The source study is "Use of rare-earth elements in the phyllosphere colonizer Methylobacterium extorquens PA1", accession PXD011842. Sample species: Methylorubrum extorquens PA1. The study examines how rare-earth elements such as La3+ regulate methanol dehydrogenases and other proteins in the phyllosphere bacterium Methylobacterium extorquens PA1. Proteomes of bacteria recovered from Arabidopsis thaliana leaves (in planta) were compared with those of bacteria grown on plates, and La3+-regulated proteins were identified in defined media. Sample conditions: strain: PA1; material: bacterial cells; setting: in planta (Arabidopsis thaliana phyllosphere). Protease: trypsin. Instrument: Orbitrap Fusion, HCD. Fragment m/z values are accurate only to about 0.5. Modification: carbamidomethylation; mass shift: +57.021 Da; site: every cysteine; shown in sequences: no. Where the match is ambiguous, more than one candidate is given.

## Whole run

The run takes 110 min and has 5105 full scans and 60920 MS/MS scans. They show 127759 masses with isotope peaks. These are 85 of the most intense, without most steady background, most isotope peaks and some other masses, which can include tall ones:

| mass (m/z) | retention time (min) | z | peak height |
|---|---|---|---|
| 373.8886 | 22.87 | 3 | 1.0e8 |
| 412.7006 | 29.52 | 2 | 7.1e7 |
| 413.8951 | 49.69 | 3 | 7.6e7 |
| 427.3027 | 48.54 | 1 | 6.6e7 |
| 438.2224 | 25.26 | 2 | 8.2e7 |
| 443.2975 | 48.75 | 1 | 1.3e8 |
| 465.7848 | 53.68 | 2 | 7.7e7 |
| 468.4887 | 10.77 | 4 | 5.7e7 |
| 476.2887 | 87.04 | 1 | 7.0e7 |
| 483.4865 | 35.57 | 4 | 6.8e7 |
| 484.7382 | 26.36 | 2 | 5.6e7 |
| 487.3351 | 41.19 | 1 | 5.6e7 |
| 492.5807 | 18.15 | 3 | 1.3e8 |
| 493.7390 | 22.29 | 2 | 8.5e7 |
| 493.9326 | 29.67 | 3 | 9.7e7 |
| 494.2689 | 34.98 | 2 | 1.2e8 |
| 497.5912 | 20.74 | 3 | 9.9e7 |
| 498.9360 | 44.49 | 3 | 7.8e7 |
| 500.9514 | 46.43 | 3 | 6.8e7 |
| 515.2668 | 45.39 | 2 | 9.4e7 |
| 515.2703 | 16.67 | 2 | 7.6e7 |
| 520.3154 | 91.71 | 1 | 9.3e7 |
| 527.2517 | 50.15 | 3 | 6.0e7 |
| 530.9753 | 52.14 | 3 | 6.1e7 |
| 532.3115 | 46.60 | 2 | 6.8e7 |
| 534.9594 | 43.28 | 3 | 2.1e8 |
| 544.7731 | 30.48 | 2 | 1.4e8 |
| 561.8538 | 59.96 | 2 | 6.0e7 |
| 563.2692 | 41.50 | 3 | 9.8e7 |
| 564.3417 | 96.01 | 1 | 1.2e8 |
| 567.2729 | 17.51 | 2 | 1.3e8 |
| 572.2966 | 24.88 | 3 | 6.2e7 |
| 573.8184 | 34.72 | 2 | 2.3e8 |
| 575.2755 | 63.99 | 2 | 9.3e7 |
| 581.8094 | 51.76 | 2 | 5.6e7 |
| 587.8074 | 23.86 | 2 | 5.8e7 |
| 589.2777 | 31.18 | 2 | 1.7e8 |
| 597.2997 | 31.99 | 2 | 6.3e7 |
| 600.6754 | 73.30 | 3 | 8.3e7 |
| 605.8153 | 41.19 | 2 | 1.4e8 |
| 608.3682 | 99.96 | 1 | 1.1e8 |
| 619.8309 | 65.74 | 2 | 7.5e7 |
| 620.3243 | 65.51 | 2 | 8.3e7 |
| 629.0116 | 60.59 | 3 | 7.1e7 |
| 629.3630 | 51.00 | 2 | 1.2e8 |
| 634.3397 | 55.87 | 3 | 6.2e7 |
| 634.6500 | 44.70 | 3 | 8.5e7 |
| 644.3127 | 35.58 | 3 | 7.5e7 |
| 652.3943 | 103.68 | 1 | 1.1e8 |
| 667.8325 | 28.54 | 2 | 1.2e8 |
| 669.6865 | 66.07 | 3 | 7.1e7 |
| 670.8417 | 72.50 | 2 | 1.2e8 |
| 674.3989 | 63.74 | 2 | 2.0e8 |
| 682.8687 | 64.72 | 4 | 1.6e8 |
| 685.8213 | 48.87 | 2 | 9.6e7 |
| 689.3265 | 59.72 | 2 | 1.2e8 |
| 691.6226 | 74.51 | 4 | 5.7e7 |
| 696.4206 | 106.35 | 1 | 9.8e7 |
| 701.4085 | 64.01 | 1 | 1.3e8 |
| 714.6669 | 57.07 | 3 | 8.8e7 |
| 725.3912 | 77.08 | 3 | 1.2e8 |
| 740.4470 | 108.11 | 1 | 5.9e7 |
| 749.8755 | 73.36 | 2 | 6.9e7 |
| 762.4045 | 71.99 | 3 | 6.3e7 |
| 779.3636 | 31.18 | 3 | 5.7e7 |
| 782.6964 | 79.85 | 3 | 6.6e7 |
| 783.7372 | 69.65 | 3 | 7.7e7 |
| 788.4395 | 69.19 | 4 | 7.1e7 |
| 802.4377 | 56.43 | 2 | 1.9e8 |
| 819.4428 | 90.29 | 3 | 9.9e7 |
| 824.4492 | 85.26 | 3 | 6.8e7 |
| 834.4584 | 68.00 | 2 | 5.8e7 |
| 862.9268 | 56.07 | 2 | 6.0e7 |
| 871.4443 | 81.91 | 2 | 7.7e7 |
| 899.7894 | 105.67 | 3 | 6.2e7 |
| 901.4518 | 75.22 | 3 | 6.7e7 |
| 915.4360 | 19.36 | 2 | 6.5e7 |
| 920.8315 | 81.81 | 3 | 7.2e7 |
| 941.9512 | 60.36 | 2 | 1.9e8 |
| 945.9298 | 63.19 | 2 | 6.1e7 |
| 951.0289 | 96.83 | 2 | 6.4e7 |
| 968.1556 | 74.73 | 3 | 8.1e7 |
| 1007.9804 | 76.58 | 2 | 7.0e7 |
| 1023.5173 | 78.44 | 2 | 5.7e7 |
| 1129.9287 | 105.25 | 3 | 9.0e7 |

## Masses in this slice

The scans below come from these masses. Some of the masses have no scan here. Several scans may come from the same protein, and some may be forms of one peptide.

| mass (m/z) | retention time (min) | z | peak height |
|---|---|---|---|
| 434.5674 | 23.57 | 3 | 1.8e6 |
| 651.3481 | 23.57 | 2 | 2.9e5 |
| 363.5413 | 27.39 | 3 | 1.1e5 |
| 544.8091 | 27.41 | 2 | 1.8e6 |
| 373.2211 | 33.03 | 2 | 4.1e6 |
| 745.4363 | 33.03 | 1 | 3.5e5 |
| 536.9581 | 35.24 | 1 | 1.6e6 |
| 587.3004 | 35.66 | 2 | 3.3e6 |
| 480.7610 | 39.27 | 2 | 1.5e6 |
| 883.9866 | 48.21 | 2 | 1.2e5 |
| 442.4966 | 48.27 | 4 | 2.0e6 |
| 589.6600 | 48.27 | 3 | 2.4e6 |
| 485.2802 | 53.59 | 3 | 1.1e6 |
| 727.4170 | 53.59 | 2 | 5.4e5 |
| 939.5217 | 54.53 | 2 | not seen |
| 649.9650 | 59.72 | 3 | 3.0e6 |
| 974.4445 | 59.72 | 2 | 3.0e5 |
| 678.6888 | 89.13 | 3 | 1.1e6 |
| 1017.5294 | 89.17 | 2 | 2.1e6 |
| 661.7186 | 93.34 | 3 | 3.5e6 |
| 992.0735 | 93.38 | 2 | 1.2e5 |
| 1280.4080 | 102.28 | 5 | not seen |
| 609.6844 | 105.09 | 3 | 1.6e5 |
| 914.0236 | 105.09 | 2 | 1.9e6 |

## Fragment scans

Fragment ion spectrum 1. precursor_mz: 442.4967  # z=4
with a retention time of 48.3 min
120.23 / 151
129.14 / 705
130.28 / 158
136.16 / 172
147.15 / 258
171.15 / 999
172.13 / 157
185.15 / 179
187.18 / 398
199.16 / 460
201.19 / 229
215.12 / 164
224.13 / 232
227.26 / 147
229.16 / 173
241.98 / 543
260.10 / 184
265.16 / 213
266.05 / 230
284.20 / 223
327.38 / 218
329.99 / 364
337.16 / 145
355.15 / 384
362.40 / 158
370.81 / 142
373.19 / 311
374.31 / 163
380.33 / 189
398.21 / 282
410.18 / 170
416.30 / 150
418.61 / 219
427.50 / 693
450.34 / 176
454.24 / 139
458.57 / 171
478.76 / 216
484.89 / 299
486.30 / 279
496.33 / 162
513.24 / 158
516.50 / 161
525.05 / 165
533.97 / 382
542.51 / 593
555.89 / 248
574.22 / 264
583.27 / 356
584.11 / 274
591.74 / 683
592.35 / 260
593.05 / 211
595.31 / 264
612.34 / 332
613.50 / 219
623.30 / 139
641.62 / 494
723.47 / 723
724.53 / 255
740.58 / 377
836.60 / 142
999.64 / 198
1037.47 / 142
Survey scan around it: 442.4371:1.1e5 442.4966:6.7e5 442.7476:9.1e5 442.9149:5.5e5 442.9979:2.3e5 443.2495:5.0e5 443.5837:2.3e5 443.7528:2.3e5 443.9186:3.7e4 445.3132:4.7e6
Interpretation: ASTLIVVDDIKVDNHK [99%]
Ion assignments: 147.15 -> y1 +K | 284.20 -> y2 +H | 398.21 -> y3 +N | 513.24 -> y4 +D | 612.34 -> y5 +V | 740.58 -> y6 +K | 370.81 -> y6(2+) | 427.50 -> y7(2+) +I | 484.89 -> y8(2+) +D | 542.51 -> y9(2+) +D | 591.74 -> y10(2+) +V | 641.62 -> y11(2+) +V | 260.10 -> b3 +AST | 373.19 -> b4 +L | 486.30 -> b5 +I | 129.14 -> y1-H2O | 595.31 -> y5-NH3

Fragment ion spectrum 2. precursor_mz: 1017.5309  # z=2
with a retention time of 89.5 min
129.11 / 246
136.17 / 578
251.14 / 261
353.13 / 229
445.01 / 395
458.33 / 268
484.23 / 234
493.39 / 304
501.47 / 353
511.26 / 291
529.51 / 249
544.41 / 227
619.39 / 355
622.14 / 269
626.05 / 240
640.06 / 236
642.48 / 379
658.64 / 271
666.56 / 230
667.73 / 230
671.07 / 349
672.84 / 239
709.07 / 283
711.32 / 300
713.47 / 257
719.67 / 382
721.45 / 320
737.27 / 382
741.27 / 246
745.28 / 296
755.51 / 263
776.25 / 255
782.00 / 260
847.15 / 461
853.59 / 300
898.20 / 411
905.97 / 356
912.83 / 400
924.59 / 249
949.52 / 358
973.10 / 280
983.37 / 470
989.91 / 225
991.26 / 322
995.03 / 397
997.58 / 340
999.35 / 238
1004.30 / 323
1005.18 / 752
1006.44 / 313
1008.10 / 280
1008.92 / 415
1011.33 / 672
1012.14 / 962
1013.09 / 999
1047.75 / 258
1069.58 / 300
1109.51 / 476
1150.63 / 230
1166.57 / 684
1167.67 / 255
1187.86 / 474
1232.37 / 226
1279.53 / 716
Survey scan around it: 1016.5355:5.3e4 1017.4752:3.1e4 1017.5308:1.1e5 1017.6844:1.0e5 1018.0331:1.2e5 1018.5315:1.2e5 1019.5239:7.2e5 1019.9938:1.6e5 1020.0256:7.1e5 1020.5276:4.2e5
Interpretation: LGLSSALIIGGSEVDENFGR [99%]
Ion assignments: 493.39 -> y4 | 622.14 -> y5 +E | 737.27 -> y6 +D | 1109.51 -> y10 | 1166.57 -> y11 +G | 1279.53 -> y12 +I | 458.33 -> b5 | 529.51 -> b6 +A | 642.48 -> b7 +L | 755.51 -> b8 +I | 1069.58 -> b12 | 353.13 -> b4-H2O | 511.26 -> b6-H2O | 1008.92 -> prec-H2O(2+) | 1167.67 -> y11+i

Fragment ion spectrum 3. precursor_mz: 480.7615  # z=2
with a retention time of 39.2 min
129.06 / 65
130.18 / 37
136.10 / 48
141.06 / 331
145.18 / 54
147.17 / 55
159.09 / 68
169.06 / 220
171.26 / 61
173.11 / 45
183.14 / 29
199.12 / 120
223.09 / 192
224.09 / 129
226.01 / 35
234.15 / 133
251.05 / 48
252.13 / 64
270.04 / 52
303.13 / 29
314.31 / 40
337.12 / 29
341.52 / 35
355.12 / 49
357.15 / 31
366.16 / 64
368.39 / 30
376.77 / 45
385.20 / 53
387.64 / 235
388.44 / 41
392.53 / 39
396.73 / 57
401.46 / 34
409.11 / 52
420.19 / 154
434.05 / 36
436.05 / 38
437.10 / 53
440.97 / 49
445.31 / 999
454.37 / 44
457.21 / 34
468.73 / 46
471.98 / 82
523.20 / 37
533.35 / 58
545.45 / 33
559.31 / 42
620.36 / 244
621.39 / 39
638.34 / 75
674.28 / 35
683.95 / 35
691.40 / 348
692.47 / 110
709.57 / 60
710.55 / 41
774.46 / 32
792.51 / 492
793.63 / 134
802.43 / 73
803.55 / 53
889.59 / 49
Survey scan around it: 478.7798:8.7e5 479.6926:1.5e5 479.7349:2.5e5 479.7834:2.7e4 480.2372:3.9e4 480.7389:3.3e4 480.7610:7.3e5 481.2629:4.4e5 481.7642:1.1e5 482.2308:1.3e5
Interpretation: APTASLWSK [99%]
Ion assignments: 147.17 -> y1 +K | 234.15 -> y2 +S | 420.19 -> y3 +W | 533.35 -> y4 +L | 620.36 -> y5 +S | 691.40 -> y6 +A | 792.51 -> y7 +T | 889.59 -> y8 +P | 445.31 -> y8(2+) | 169.06 -> b2 +AP | 774.46 -> y7-H2O | 387.64 -> y7-H2O(2+) | 252.13 -> b3-H2O | 141.06 -> a2 | 471.98 -> prec-H2O(2+) | 159.09 -> W immonium | 621.39 -> y5+i | 692.47 -> y6+i | 793.63 -> y7+i

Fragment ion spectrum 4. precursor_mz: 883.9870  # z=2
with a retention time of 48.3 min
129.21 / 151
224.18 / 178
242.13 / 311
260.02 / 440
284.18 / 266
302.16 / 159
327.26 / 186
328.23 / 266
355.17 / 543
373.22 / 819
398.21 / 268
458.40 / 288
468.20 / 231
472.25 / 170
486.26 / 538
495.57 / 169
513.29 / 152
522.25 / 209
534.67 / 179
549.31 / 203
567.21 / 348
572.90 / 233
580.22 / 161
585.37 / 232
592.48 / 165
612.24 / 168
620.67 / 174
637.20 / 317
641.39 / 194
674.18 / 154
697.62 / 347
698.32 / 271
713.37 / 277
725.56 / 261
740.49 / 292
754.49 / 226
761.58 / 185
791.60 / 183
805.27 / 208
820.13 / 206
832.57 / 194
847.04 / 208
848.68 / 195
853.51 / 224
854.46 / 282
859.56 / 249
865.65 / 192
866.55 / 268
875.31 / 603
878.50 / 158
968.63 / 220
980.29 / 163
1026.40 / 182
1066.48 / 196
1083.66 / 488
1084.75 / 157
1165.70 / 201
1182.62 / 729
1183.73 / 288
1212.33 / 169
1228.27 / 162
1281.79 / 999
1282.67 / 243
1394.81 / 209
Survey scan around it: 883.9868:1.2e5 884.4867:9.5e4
The same neutral mass as scan 1, at another charge and at about the same time. Recurring here: scan 1's b4, b5, y2, y3, y4, y5, y6 and y11(2+).
Interpretation: ASTLIVVDDIKVDNHK [99%]
Ion assignments: 284.18 -> y2 +HK | 398.21 -> y3 +N | 513.29 -> y4 +D | 612.24 -> y5 +V | 740.49 -> y6 +K | 853.51 -> y7 +I | 968.63 -> y8 +D | 1083.66 -> y9 +D | 1182.62 -> y10 +V | 1281.79 -> y11 +V | 641.39 -> y11(2+) | 1394.81 -> y12 +I | 754.49 -> y13(2+) +L | 848.68 -> y15(2+) +ST | 260.02 -> b3 +AST | 373.22 -> b4 +L | 486.26 -> b5 +I | 585.37 -> b6 +V | 1066.48 -> y9-NH3 | 242.13 -> b3-H2O | 355.17 -> b4-H2O | 468.20 -> b5-H2O | 458.40 -> a5 | 875.31 -> prec-H2O(2+) | 1084.75 -> y9+i | 1183.73 -> y10+i | 1282.67 -> y11+i

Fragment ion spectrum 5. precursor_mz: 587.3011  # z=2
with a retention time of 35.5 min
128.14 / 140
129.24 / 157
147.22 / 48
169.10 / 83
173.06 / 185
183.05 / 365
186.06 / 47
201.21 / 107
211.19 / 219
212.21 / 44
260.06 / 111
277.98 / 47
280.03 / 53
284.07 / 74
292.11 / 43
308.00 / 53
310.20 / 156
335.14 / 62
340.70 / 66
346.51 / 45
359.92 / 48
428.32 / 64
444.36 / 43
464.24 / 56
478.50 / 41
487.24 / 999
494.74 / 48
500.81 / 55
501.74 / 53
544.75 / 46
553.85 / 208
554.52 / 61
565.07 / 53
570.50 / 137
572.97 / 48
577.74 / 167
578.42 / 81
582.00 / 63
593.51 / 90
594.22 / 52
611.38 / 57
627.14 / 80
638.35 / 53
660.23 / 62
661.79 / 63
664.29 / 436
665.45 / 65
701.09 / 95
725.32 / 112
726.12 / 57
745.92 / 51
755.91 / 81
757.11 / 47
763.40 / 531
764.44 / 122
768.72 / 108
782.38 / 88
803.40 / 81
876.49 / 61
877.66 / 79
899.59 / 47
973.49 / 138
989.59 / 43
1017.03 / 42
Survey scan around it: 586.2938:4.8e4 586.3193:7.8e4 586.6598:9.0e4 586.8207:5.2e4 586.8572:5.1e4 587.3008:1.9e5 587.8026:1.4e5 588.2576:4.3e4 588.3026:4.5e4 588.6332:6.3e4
Interpretation: VTPLVAEECR [99%]
Ion assignments: 335.14 -> y2 +CR | 464.24 -> y3 +E | 664.29 -> y5 +AE | 763.40 -> y6 +V | 876.49 -> y7 +L | 973.49 -> y8 +P | 487.24 -> y8(2+) | 201.21 -> b2 +VT | 183.05 -> b2-H2O | 173.06 -> a2 | 578.42 -> prec-H2O(2+) | 665.45 -> y5+i | 764.44 -> y6+i

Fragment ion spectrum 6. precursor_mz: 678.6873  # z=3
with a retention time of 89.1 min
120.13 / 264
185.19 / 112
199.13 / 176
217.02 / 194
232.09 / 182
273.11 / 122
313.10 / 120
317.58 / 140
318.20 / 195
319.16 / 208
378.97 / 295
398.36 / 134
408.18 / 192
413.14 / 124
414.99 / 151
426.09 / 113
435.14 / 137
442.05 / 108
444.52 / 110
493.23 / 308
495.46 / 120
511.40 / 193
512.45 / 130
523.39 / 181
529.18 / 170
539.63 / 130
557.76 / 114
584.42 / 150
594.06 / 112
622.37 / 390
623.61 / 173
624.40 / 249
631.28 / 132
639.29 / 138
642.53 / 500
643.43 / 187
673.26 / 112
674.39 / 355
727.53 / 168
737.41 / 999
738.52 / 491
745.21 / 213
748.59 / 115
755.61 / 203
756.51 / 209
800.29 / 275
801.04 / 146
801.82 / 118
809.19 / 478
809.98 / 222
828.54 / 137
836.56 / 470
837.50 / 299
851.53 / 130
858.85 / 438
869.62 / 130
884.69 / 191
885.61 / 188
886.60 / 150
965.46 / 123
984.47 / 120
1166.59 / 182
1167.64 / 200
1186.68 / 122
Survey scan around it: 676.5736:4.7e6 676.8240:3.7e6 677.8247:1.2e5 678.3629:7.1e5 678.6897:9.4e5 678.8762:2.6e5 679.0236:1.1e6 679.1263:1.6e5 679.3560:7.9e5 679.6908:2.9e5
The same neutral mass as scan 2, in a different charge state and at about the same time. The peaks in common include that scan's b6, b7, b8, y4, y5, y6 and y11.
Interpretation: LGLSSALIIGGSEVDENFGR [99%]
Ion assignments: 232.09 -> y2 +GR | 493.23 -> y4 +NF | 622.37 -> y5 +E | 737.41 -> y6 +D | 836.56 -> y7 +V | 965.46 -> y8 +E | 1166.59 -> y11 +GGS | 529.18 -> b6 | 642.53 -> b7 +L | 755.61 -> b8 +I | 828.54 -> b17(2+) | 511.40 -> b6-H2O | 624.40 -> b7-H2O | 120.13 -> F immonium | 643.43 -> b7+i | 738.52 -> y6+i | 837.50 -> y7+i

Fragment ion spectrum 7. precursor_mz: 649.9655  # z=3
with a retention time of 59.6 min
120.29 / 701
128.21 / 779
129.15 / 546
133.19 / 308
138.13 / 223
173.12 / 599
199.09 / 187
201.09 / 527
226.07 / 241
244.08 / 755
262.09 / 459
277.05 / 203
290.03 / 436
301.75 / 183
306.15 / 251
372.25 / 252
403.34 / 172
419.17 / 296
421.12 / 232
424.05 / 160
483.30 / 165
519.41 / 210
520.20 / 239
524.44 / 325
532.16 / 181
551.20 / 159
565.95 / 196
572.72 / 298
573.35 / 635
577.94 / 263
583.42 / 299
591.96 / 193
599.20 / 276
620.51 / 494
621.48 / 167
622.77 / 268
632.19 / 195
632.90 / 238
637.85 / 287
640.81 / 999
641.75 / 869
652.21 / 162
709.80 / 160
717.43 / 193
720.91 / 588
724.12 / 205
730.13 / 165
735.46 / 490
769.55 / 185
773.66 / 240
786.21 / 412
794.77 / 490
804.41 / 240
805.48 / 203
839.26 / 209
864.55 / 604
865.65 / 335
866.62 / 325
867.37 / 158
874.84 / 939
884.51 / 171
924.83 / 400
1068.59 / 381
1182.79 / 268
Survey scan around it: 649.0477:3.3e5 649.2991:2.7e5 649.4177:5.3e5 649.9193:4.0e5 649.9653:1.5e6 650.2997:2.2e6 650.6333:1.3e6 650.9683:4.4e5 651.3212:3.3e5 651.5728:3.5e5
Interpretation: VTCEEFNGFEDTFKPK [99%]
Ion assignments: 244.08 -> y2 +PK | 372.25 -> y3 +K | 519.41 -> y4 +F | 620.51 -> y5 +T | 735.46 -> y6 +D | 864.55 -> y7 +E | 1068.59 -> y9 +GF | 1182.79 -> y10 +N | 591.96 -> y10(2+) | 730.13 -> y12(2+) +EF | 794.77 -> y13(2+) +E | 874.84 -> y14(2+) +C | 924.83 -> y15(2+) +T | 201.09 -> b2 +VT | 717.43 -> y6-H2O | 173.12 -> a2 | 120.29 -> F immonium | 621.48 -> y5+i | 865.65 -> y7+i

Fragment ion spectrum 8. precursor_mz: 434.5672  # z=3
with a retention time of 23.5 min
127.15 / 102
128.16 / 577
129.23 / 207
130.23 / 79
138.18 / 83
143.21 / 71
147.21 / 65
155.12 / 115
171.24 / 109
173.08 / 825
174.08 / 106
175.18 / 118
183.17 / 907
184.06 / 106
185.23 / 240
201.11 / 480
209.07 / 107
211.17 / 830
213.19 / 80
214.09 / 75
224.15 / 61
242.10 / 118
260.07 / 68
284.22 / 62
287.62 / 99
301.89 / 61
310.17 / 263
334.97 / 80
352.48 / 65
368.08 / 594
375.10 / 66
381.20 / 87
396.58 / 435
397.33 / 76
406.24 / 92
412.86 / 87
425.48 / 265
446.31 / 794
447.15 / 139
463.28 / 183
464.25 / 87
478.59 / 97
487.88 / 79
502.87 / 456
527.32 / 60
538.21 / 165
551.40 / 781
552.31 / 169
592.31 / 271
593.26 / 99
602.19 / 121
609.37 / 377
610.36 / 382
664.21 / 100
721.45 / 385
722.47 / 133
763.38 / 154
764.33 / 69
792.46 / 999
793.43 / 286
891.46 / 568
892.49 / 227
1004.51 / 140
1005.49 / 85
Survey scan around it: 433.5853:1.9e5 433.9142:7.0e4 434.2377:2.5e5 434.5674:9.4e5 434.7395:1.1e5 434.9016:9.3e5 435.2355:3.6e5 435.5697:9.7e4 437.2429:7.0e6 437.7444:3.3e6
Relative to scan 5, the neutral mass is about 128.09 Da heavier. Recurring here: that scan's b2. Moved by the same mass: scan 5's y2 to 463.28 (y3 here), y3 to 592.31 (y4 here), y5 to 792.46 (y6 here), y6 to 891.46 (y7 here), y7 to 1004.51 (y8 here).
Interpretation: VTPLVAEECRK [99%]
Ion assignments: 147.21 -> y1 +K | 463.28 -> y3 +CR | 592.31 -> y4 +E | 721.45 -> y5 +E | 792.46 -> y6 +A | 396.58 -> y6(2+) | 891.46 -> y7 +V | 446.31 -> y7(2+) | 1004.51 -> y8 +L | 502.87 -> y8(2+) | 551.40 -> y9(2+) +P | 368.08 -> y9(3+) | 602.19 -> y10(2+) +T | 201.11 -> b2 +VT | 183.17 -> b2-H2O | 173.08 -> a2 | 593.26 -> y4+i | 722.47 -> y5+i | 793.43 -> y6+i | 892.49 -> y7+i | 1005.49 -> y8+i

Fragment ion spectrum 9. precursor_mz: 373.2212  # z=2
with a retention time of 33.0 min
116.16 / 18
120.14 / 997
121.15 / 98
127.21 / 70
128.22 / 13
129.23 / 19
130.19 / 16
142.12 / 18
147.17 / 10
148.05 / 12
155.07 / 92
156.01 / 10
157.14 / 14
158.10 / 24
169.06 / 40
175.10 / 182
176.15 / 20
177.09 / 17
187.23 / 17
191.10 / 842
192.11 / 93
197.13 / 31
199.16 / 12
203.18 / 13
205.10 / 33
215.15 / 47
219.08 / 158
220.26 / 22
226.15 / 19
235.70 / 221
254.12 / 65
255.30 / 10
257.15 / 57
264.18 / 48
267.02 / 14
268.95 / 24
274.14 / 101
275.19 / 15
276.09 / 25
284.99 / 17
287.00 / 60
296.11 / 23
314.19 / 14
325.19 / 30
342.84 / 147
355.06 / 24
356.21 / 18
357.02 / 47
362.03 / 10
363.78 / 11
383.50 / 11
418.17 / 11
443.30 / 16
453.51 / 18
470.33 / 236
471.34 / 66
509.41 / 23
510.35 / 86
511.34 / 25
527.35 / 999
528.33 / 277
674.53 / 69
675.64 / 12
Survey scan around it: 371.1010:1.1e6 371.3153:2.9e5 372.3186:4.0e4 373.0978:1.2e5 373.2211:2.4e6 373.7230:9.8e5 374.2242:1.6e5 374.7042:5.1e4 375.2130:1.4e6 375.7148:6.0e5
Interpretation: AFGPVVR [85%] or none of these [15%]
Ion assignments: 175.10 -> y1 +R | 274.14 -> y2 +V | 470.33 -> y4 +PV | 235.70 -> y4(2+) | 527.35 -> y5 +G | 264.18 -> y5(2+) | 674.53 -> y6 +F | 219.08 -> b2 +AF | 276.09 -> b3 +G | 158.10 -> y1-NH3 | 257.15 -> y2-NH3 | 510.35 -> y5-NH3 | 191.10 -> a2 | 120.14 -> F immonium | 471.34 -> y4+i | 511.34 -> y5-NH3+i | 528.33 -> y5+i | 675.64 -> y6+i

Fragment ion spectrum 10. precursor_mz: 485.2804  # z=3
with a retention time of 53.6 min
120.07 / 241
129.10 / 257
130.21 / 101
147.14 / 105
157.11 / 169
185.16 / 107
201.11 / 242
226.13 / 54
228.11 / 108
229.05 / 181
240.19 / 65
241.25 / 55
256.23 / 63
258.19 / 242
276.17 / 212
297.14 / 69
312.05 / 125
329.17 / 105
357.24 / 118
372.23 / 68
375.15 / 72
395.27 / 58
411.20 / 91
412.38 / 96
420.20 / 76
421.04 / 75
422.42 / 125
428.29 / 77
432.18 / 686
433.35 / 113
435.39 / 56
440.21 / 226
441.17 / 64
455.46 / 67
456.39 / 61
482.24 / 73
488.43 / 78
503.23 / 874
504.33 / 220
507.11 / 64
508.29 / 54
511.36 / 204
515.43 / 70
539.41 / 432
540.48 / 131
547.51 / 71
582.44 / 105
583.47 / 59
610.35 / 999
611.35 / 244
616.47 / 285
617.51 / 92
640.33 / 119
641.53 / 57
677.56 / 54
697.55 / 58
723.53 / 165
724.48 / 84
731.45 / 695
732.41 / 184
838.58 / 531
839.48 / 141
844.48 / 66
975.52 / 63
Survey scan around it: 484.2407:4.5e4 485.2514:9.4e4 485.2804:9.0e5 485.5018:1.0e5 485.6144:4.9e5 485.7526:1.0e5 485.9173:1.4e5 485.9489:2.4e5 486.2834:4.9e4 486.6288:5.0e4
Interpretation: KPDVVAIDIAGVEK [99%]
Ion assignments: 147.14 -> y1 +K | 276.17 -> y2 +E | 375.15 -> y3 +V | 432.18 -> y4 +G | 503.23 -> y5 +A | 616.47 -> y6 +I | 731.45 -> y7 +D | 844.48 -> y8 +I | 226.13 -> b2 +KP | 440.21 -> b4 +DV | 539.41 -> b5 +V | 610.35 -> b6 +A | 723.53 -> b7 +I | 838.58 -> b8 +D | 129.10 -> y1-H2O | 258.19 -> y2-H2O | 412.38 -> a4 | 582.44 -> a6 | 357.24 -> y3-H2O or y7-H2O(2+) | 433.35 -> y4+i | 441.17 -> b4+i | 504.33 -> y5+i | 611.35 -> b6+i | 617.51 -> y6+i | 724.48 -> b7+i | 732.41 -> y7+i | 839.48 -> b8+i

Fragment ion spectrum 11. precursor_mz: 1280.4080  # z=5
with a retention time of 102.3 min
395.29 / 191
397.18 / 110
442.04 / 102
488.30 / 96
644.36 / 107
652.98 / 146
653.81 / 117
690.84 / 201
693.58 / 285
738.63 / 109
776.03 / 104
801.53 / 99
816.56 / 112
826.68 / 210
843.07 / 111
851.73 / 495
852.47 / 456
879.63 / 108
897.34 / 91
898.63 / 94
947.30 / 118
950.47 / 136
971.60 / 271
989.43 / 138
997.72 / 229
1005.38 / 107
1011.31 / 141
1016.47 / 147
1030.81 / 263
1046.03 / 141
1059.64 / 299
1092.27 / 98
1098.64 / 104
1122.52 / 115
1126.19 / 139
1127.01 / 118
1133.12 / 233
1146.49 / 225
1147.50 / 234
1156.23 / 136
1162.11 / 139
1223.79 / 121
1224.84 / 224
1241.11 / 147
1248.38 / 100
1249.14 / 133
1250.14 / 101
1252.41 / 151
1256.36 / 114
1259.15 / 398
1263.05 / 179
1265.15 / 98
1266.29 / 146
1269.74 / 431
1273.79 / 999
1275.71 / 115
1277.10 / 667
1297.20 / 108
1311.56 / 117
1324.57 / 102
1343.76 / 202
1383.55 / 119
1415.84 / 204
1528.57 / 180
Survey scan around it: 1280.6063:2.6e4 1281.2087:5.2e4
Interpretation: no confident match

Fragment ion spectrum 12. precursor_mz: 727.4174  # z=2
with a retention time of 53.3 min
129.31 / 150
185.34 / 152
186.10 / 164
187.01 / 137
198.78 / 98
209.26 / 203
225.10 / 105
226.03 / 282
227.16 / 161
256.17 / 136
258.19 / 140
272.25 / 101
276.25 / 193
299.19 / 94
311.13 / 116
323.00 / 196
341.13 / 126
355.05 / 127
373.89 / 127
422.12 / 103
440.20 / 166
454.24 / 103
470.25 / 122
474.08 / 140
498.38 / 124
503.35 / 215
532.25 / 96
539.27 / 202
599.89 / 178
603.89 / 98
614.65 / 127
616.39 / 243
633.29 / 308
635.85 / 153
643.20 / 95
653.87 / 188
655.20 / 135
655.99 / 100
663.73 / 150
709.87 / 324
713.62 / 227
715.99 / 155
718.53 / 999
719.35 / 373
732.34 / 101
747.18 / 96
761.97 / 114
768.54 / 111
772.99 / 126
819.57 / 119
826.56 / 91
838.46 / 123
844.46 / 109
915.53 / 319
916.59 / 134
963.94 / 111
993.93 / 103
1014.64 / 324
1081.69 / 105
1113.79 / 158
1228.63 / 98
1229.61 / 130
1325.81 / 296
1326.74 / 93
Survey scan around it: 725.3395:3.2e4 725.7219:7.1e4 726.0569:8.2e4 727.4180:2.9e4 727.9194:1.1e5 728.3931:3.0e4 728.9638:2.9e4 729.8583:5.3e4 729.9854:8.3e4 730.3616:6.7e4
Same neutral mass as scan 10, in a different charge state and at about the same time. The peaks in common include that scan's b2, b4, b5, b8, y2, y5, y6 and y8.
Interpretation: KPDVVAIDIAGVEK [99%]
Ion assignments: 276.25 -> y2 +EK | 503.35 -> y5 +AGV | 616.39 -> y6 +I | 844.46 -> y8 +ID | 915.53 -> y9 +A | 1014.64 -> y10 +V | 1113.79 -> y11 +V | 1228.63 -> y12 +D | 1325.81 -> y13 +P | 226.03 -> b2 +KP | 341.13 -> b3 +D | 440.20 -> b4 +V | 539.27 -> b5 +V | 838.46 -> b8 +AID | 258.19 -> y2-H2O | 826.56 -> y8-H2O | 209.26 -> b2-NH3 | 718.53 -> prec-H2O(2+) | 916.59 -> y9+i | 1326.74 -> y13+i

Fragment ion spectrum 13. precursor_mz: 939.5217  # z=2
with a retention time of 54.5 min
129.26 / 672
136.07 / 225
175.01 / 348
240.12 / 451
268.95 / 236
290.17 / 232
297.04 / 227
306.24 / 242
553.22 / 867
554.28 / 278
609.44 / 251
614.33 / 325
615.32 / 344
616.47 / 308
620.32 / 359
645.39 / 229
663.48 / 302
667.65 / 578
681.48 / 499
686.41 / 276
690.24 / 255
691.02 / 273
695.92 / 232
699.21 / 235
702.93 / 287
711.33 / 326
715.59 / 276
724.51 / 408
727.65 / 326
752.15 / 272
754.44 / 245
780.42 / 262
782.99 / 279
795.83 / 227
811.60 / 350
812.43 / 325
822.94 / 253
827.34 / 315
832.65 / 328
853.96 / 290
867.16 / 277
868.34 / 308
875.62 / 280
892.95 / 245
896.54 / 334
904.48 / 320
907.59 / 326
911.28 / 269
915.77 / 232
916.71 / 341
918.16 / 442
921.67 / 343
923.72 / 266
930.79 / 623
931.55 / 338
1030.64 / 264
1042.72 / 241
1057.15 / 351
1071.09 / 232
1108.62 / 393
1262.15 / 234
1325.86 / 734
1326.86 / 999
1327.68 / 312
Interpretation: not identified

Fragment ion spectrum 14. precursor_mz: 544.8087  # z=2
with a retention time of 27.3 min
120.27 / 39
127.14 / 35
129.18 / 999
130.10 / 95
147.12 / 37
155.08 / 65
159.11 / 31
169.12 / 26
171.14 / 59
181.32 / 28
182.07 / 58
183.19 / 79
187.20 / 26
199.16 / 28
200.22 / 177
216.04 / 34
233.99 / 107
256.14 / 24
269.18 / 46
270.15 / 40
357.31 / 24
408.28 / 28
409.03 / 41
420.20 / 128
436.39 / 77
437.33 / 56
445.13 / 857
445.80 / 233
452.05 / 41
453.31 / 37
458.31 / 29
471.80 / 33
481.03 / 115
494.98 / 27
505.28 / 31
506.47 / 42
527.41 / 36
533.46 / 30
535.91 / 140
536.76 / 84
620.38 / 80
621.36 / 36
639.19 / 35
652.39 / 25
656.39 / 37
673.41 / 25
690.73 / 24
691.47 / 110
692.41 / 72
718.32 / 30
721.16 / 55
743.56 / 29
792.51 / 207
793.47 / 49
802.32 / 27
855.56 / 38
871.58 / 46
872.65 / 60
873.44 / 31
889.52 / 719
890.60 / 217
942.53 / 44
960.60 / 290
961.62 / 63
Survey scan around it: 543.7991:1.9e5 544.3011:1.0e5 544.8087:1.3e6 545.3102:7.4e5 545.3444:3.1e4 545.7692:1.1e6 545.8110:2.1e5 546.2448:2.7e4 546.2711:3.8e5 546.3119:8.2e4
Against scan 3, this peptide measures about 128.09 Da heavier. Shared peaks include scan 3's y1, y3, y4, y5, y6, y7, y8 and y8(2+).
Interpretation: KAPTASLWSK [99%]
Ion assignments: 147.12 -> y1 +K | 420.20 -> y3 +WS | 533.46 -> y4 +L | 620.38 -> y5 +S | 691.47 -> y6 +A | 792.51 -> y7 +T | 889.52 -> y8 +P | 445.13 -> y8(2+) | 960.60 -> y9 +A | 481.03 -> y9(2+) | 200.22 -> b2 +KA | 855.56 -> b8 | 129.18 -> y1-H2O | 673.41 -> y6-H2O | 871.58 -> y8-H2O | 183.19 -> b2-NH3 | 652.39 -> b7-NH3 | 269.18 -> a3 | 535.91 -> prec-H2O(2+) | 159.11 -> W immonium | 621.36 -> y5+i | 793.47 -> y7+i | 890.60 -> y8+i | 961.62 -> y9+i

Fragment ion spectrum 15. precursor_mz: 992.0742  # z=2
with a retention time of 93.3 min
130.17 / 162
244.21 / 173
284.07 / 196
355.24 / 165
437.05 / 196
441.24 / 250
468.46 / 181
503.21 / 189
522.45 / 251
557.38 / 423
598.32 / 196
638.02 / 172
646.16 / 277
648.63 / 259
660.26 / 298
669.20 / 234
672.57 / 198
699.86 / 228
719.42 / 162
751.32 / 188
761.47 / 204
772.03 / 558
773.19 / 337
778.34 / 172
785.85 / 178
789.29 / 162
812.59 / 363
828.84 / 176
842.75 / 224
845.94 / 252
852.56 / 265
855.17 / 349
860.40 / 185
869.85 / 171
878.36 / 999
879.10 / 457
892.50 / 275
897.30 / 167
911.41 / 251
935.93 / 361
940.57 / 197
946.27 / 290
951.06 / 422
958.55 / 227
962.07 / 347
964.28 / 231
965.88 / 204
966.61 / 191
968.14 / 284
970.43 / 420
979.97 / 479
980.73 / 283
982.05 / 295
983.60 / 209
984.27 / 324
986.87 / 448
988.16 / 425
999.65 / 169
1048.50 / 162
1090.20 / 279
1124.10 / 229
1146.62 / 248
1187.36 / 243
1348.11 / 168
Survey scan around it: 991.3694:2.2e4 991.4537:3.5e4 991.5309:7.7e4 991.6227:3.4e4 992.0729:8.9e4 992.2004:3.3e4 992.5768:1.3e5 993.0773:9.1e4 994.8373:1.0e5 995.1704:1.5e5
Interpretation: IDVLPVQGINVYDILRR [90%]
Ion assignments: 557.38 -> y4 | 672.57 -> y5 +D | 1048.50 -> y8 +NVY | 772.03 -> y13(2+) | 878.36 -> y15(2+) +VL | 935.93 -> y16(2+) +D | 441.24 -> b4

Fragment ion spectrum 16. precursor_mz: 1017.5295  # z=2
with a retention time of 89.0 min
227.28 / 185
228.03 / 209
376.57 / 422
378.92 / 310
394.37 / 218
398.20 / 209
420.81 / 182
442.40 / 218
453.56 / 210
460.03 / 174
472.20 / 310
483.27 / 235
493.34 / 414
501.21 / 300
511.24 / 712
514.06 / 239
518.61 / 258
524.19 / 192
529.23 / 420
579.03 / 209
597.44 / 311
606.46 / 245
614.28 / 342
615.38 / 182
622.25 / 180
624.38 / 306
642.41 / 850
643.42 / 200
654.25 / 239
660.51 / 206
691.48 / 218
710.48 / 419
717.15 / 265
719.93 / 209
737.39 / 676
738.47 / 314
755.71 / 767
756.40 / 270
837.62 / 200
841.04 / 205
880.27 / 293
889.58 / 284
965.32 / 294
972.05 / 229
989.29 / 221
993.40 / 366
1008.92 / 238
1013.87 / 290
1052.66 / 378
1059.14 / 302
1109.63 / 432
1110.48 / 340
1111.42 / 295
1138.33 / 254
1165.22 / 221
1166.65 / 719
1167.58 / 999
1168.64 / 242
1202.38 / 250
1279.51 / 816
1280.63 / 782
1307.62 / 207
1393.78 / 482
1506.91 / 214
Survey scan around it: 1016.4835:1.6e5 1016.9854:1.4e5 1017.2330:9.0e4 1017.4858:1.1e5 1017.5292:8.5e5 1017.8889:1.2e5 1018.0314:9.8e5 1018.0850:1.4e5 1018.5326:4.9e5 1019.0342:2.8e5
The same precursor as scan 2 and at about the same time. Recurring here: scan 2's b7, b8, y4, y5, y6, y10, y11 and y12.
Interpretation: LGLSSALIIGGSEVDENFGR [99%]
Ion assignments: 493.34 -> y4 | 622.25 -> y5 +E | 737.39 -> y6 +D | 965.32 -> y8 +EV | 1052.66 -> y9 +S | 1109.63 -> y10 +G | 1166.65 -> y11 +G | 1279.51 -> y12 +I | 529.23 -> b6 | 642.41 -> b7 +L | 755.71 -> b8 +I | 511.24 -> b6-H2O | 624.38 -> b7-H2O | 1008.92 -> prec-H2O(2+) | 643.42 -> b7+i | 738.47 -> y6+i | 1110.48 -> y10+i | 1280.63 -> y12+i

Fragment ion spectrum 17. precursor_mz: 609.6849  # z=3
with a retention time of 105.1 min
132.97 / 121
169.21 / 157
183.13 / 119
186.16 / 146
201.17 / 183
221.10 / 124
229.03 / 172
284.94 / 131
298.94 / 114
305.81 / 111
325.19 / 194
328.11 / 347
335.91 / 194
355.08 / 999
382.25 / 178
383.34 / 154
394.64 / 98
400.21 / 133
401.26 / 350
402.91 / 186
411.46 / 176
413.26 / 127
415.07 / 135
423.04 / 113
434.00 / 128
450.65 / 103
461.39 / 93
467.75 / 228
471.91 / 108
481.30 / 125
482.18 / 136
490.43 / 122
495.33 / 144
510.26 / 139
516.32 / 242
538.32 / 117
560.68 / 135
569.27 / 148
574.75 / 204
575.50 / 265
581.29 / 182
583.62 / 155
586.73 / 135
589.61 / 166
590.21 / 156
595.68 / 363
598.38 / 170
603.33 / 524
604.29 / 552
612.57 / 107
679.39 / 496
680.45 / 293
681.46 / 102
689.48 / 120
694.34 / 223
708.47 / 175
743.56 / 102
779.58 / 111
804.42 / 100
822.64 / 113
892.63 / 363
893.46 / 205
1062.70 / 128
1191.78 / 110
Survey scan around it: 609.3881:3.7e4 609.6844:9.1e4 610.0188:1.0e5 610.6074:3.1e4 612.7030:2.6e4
Compared with scan 15, the neutral mass is about 156.10 Da lighter. Shifted by that mass, divided by the ion's charge: scan 15's y4 to 401.26 (y3 here), y5 to 516.32 (y4 here), y8 to 892.63 (y7 here), y13(2+) to 694.34 (y12(2+) here).
Interpretation: IDVLPVQGINVYDILR [99%]
Ion assignments: 401.26 -> y3 +ILR | 516.32 -> y4 +D | 679.39 -> y5 +Y | 892.63 -> y7 +NV | 1062.70 -> y9 +GI | 595.68 -> y10(2+) +Q | 694.34 -> y12(2+) +PV | 229.03 -> b2 +ID | 328.11 -> b3 +V | 538.32 -> b5 +LP | 574.75 -> b11(2+) | 804.42 -> b8-H2O | 402.91 -> b8-H2O(2+) | 413.26 -> a4 | 201.17 -> y3(2+) or a2 | 603.33 -> prec-H2O(3+) | 893.46 -> y7+i

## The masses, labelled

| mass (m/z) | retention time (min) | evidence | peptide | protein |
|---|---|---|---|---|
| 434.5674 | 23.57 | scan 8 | VTPLVAEECRK | hdeA |
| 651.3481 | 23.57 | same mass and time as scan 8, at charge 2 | VTPLVAEECRK | hdeA |
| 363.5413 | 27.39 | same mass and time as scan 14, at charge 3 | KAPTASLWSK | hdeA |
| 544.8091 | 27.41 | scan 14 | KAPTASLWSK | hdeA |
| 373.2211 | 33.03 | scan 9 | AFGPVVR | rplD |
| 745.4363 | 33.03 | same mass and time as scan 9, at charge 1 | AFGPVVR | rplD |
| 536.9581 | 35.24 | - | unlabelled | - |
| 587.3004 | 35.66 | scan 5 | VTPLVAEECR | hdeA |
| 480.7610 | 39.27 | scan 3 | APTASLWSK | hdeA |
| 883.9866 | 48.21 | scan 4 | ASTLIVVDDIKVDNHK | rplD |
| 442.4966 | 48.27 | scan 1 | ASTLIVVDDIKVDNHK | rplD |
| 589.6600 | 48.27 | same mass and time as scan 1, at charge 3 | ASTLIVVDDIKVDNHK | rplD |
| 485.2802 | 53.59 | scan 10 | KPDVVAIDIAGVEK | hdeA |
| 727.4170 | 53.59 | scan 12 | KPDVVAIDIAGVEK | hdeA |
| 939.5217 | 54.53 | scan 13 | unlabelled | - |
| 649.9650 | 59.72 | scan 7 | VTCEEFNGFEDTFKPK | hdeA |
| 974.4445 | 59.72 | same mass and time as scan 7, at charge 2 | VTCEEFNGFEDTFKPK | hdeA |
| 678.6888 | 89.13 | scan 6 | LGLSSALIIGGSEVDENFGR | rplD |
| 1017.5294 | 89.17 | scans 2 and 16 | LGLSSALIIGGSEVDENFGR | rplD |
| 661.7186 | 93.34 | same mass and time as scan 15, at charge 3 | IDVLPVQGINVYDILRR | rplD |
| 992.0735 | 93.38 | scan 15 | IDVLPVQGINVYDILRR | rplD |
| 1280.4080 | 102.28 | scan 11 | unlabelled | - |
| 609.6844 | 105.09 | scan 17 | IDVLPVQGINVYDILR | rplD |
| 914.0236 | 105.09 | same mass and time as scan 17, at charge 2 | IDVLPVQGINVYDILR | rplD |

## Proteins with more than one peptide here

- Scans 1, 2, 4, 6, 9, 15, 16 and 17: 5 peptides of Large ribosomal subunit protein uL4 (rplD, A9W4Q2, Methylorubrum extorquens). These scans cover residues 88-94, 119-134, 145-164 and 172-188 of its 206 residues.
- Scans 3, 5, 7, 8, 10, 12 and 14: 6 peptides of Probable acid stress chaperone HdeA (hdeA, A0AAX3WDN8, Methylorubrum extorquens). These scans cover residues 48-63 and 77-110 of its 119 residues.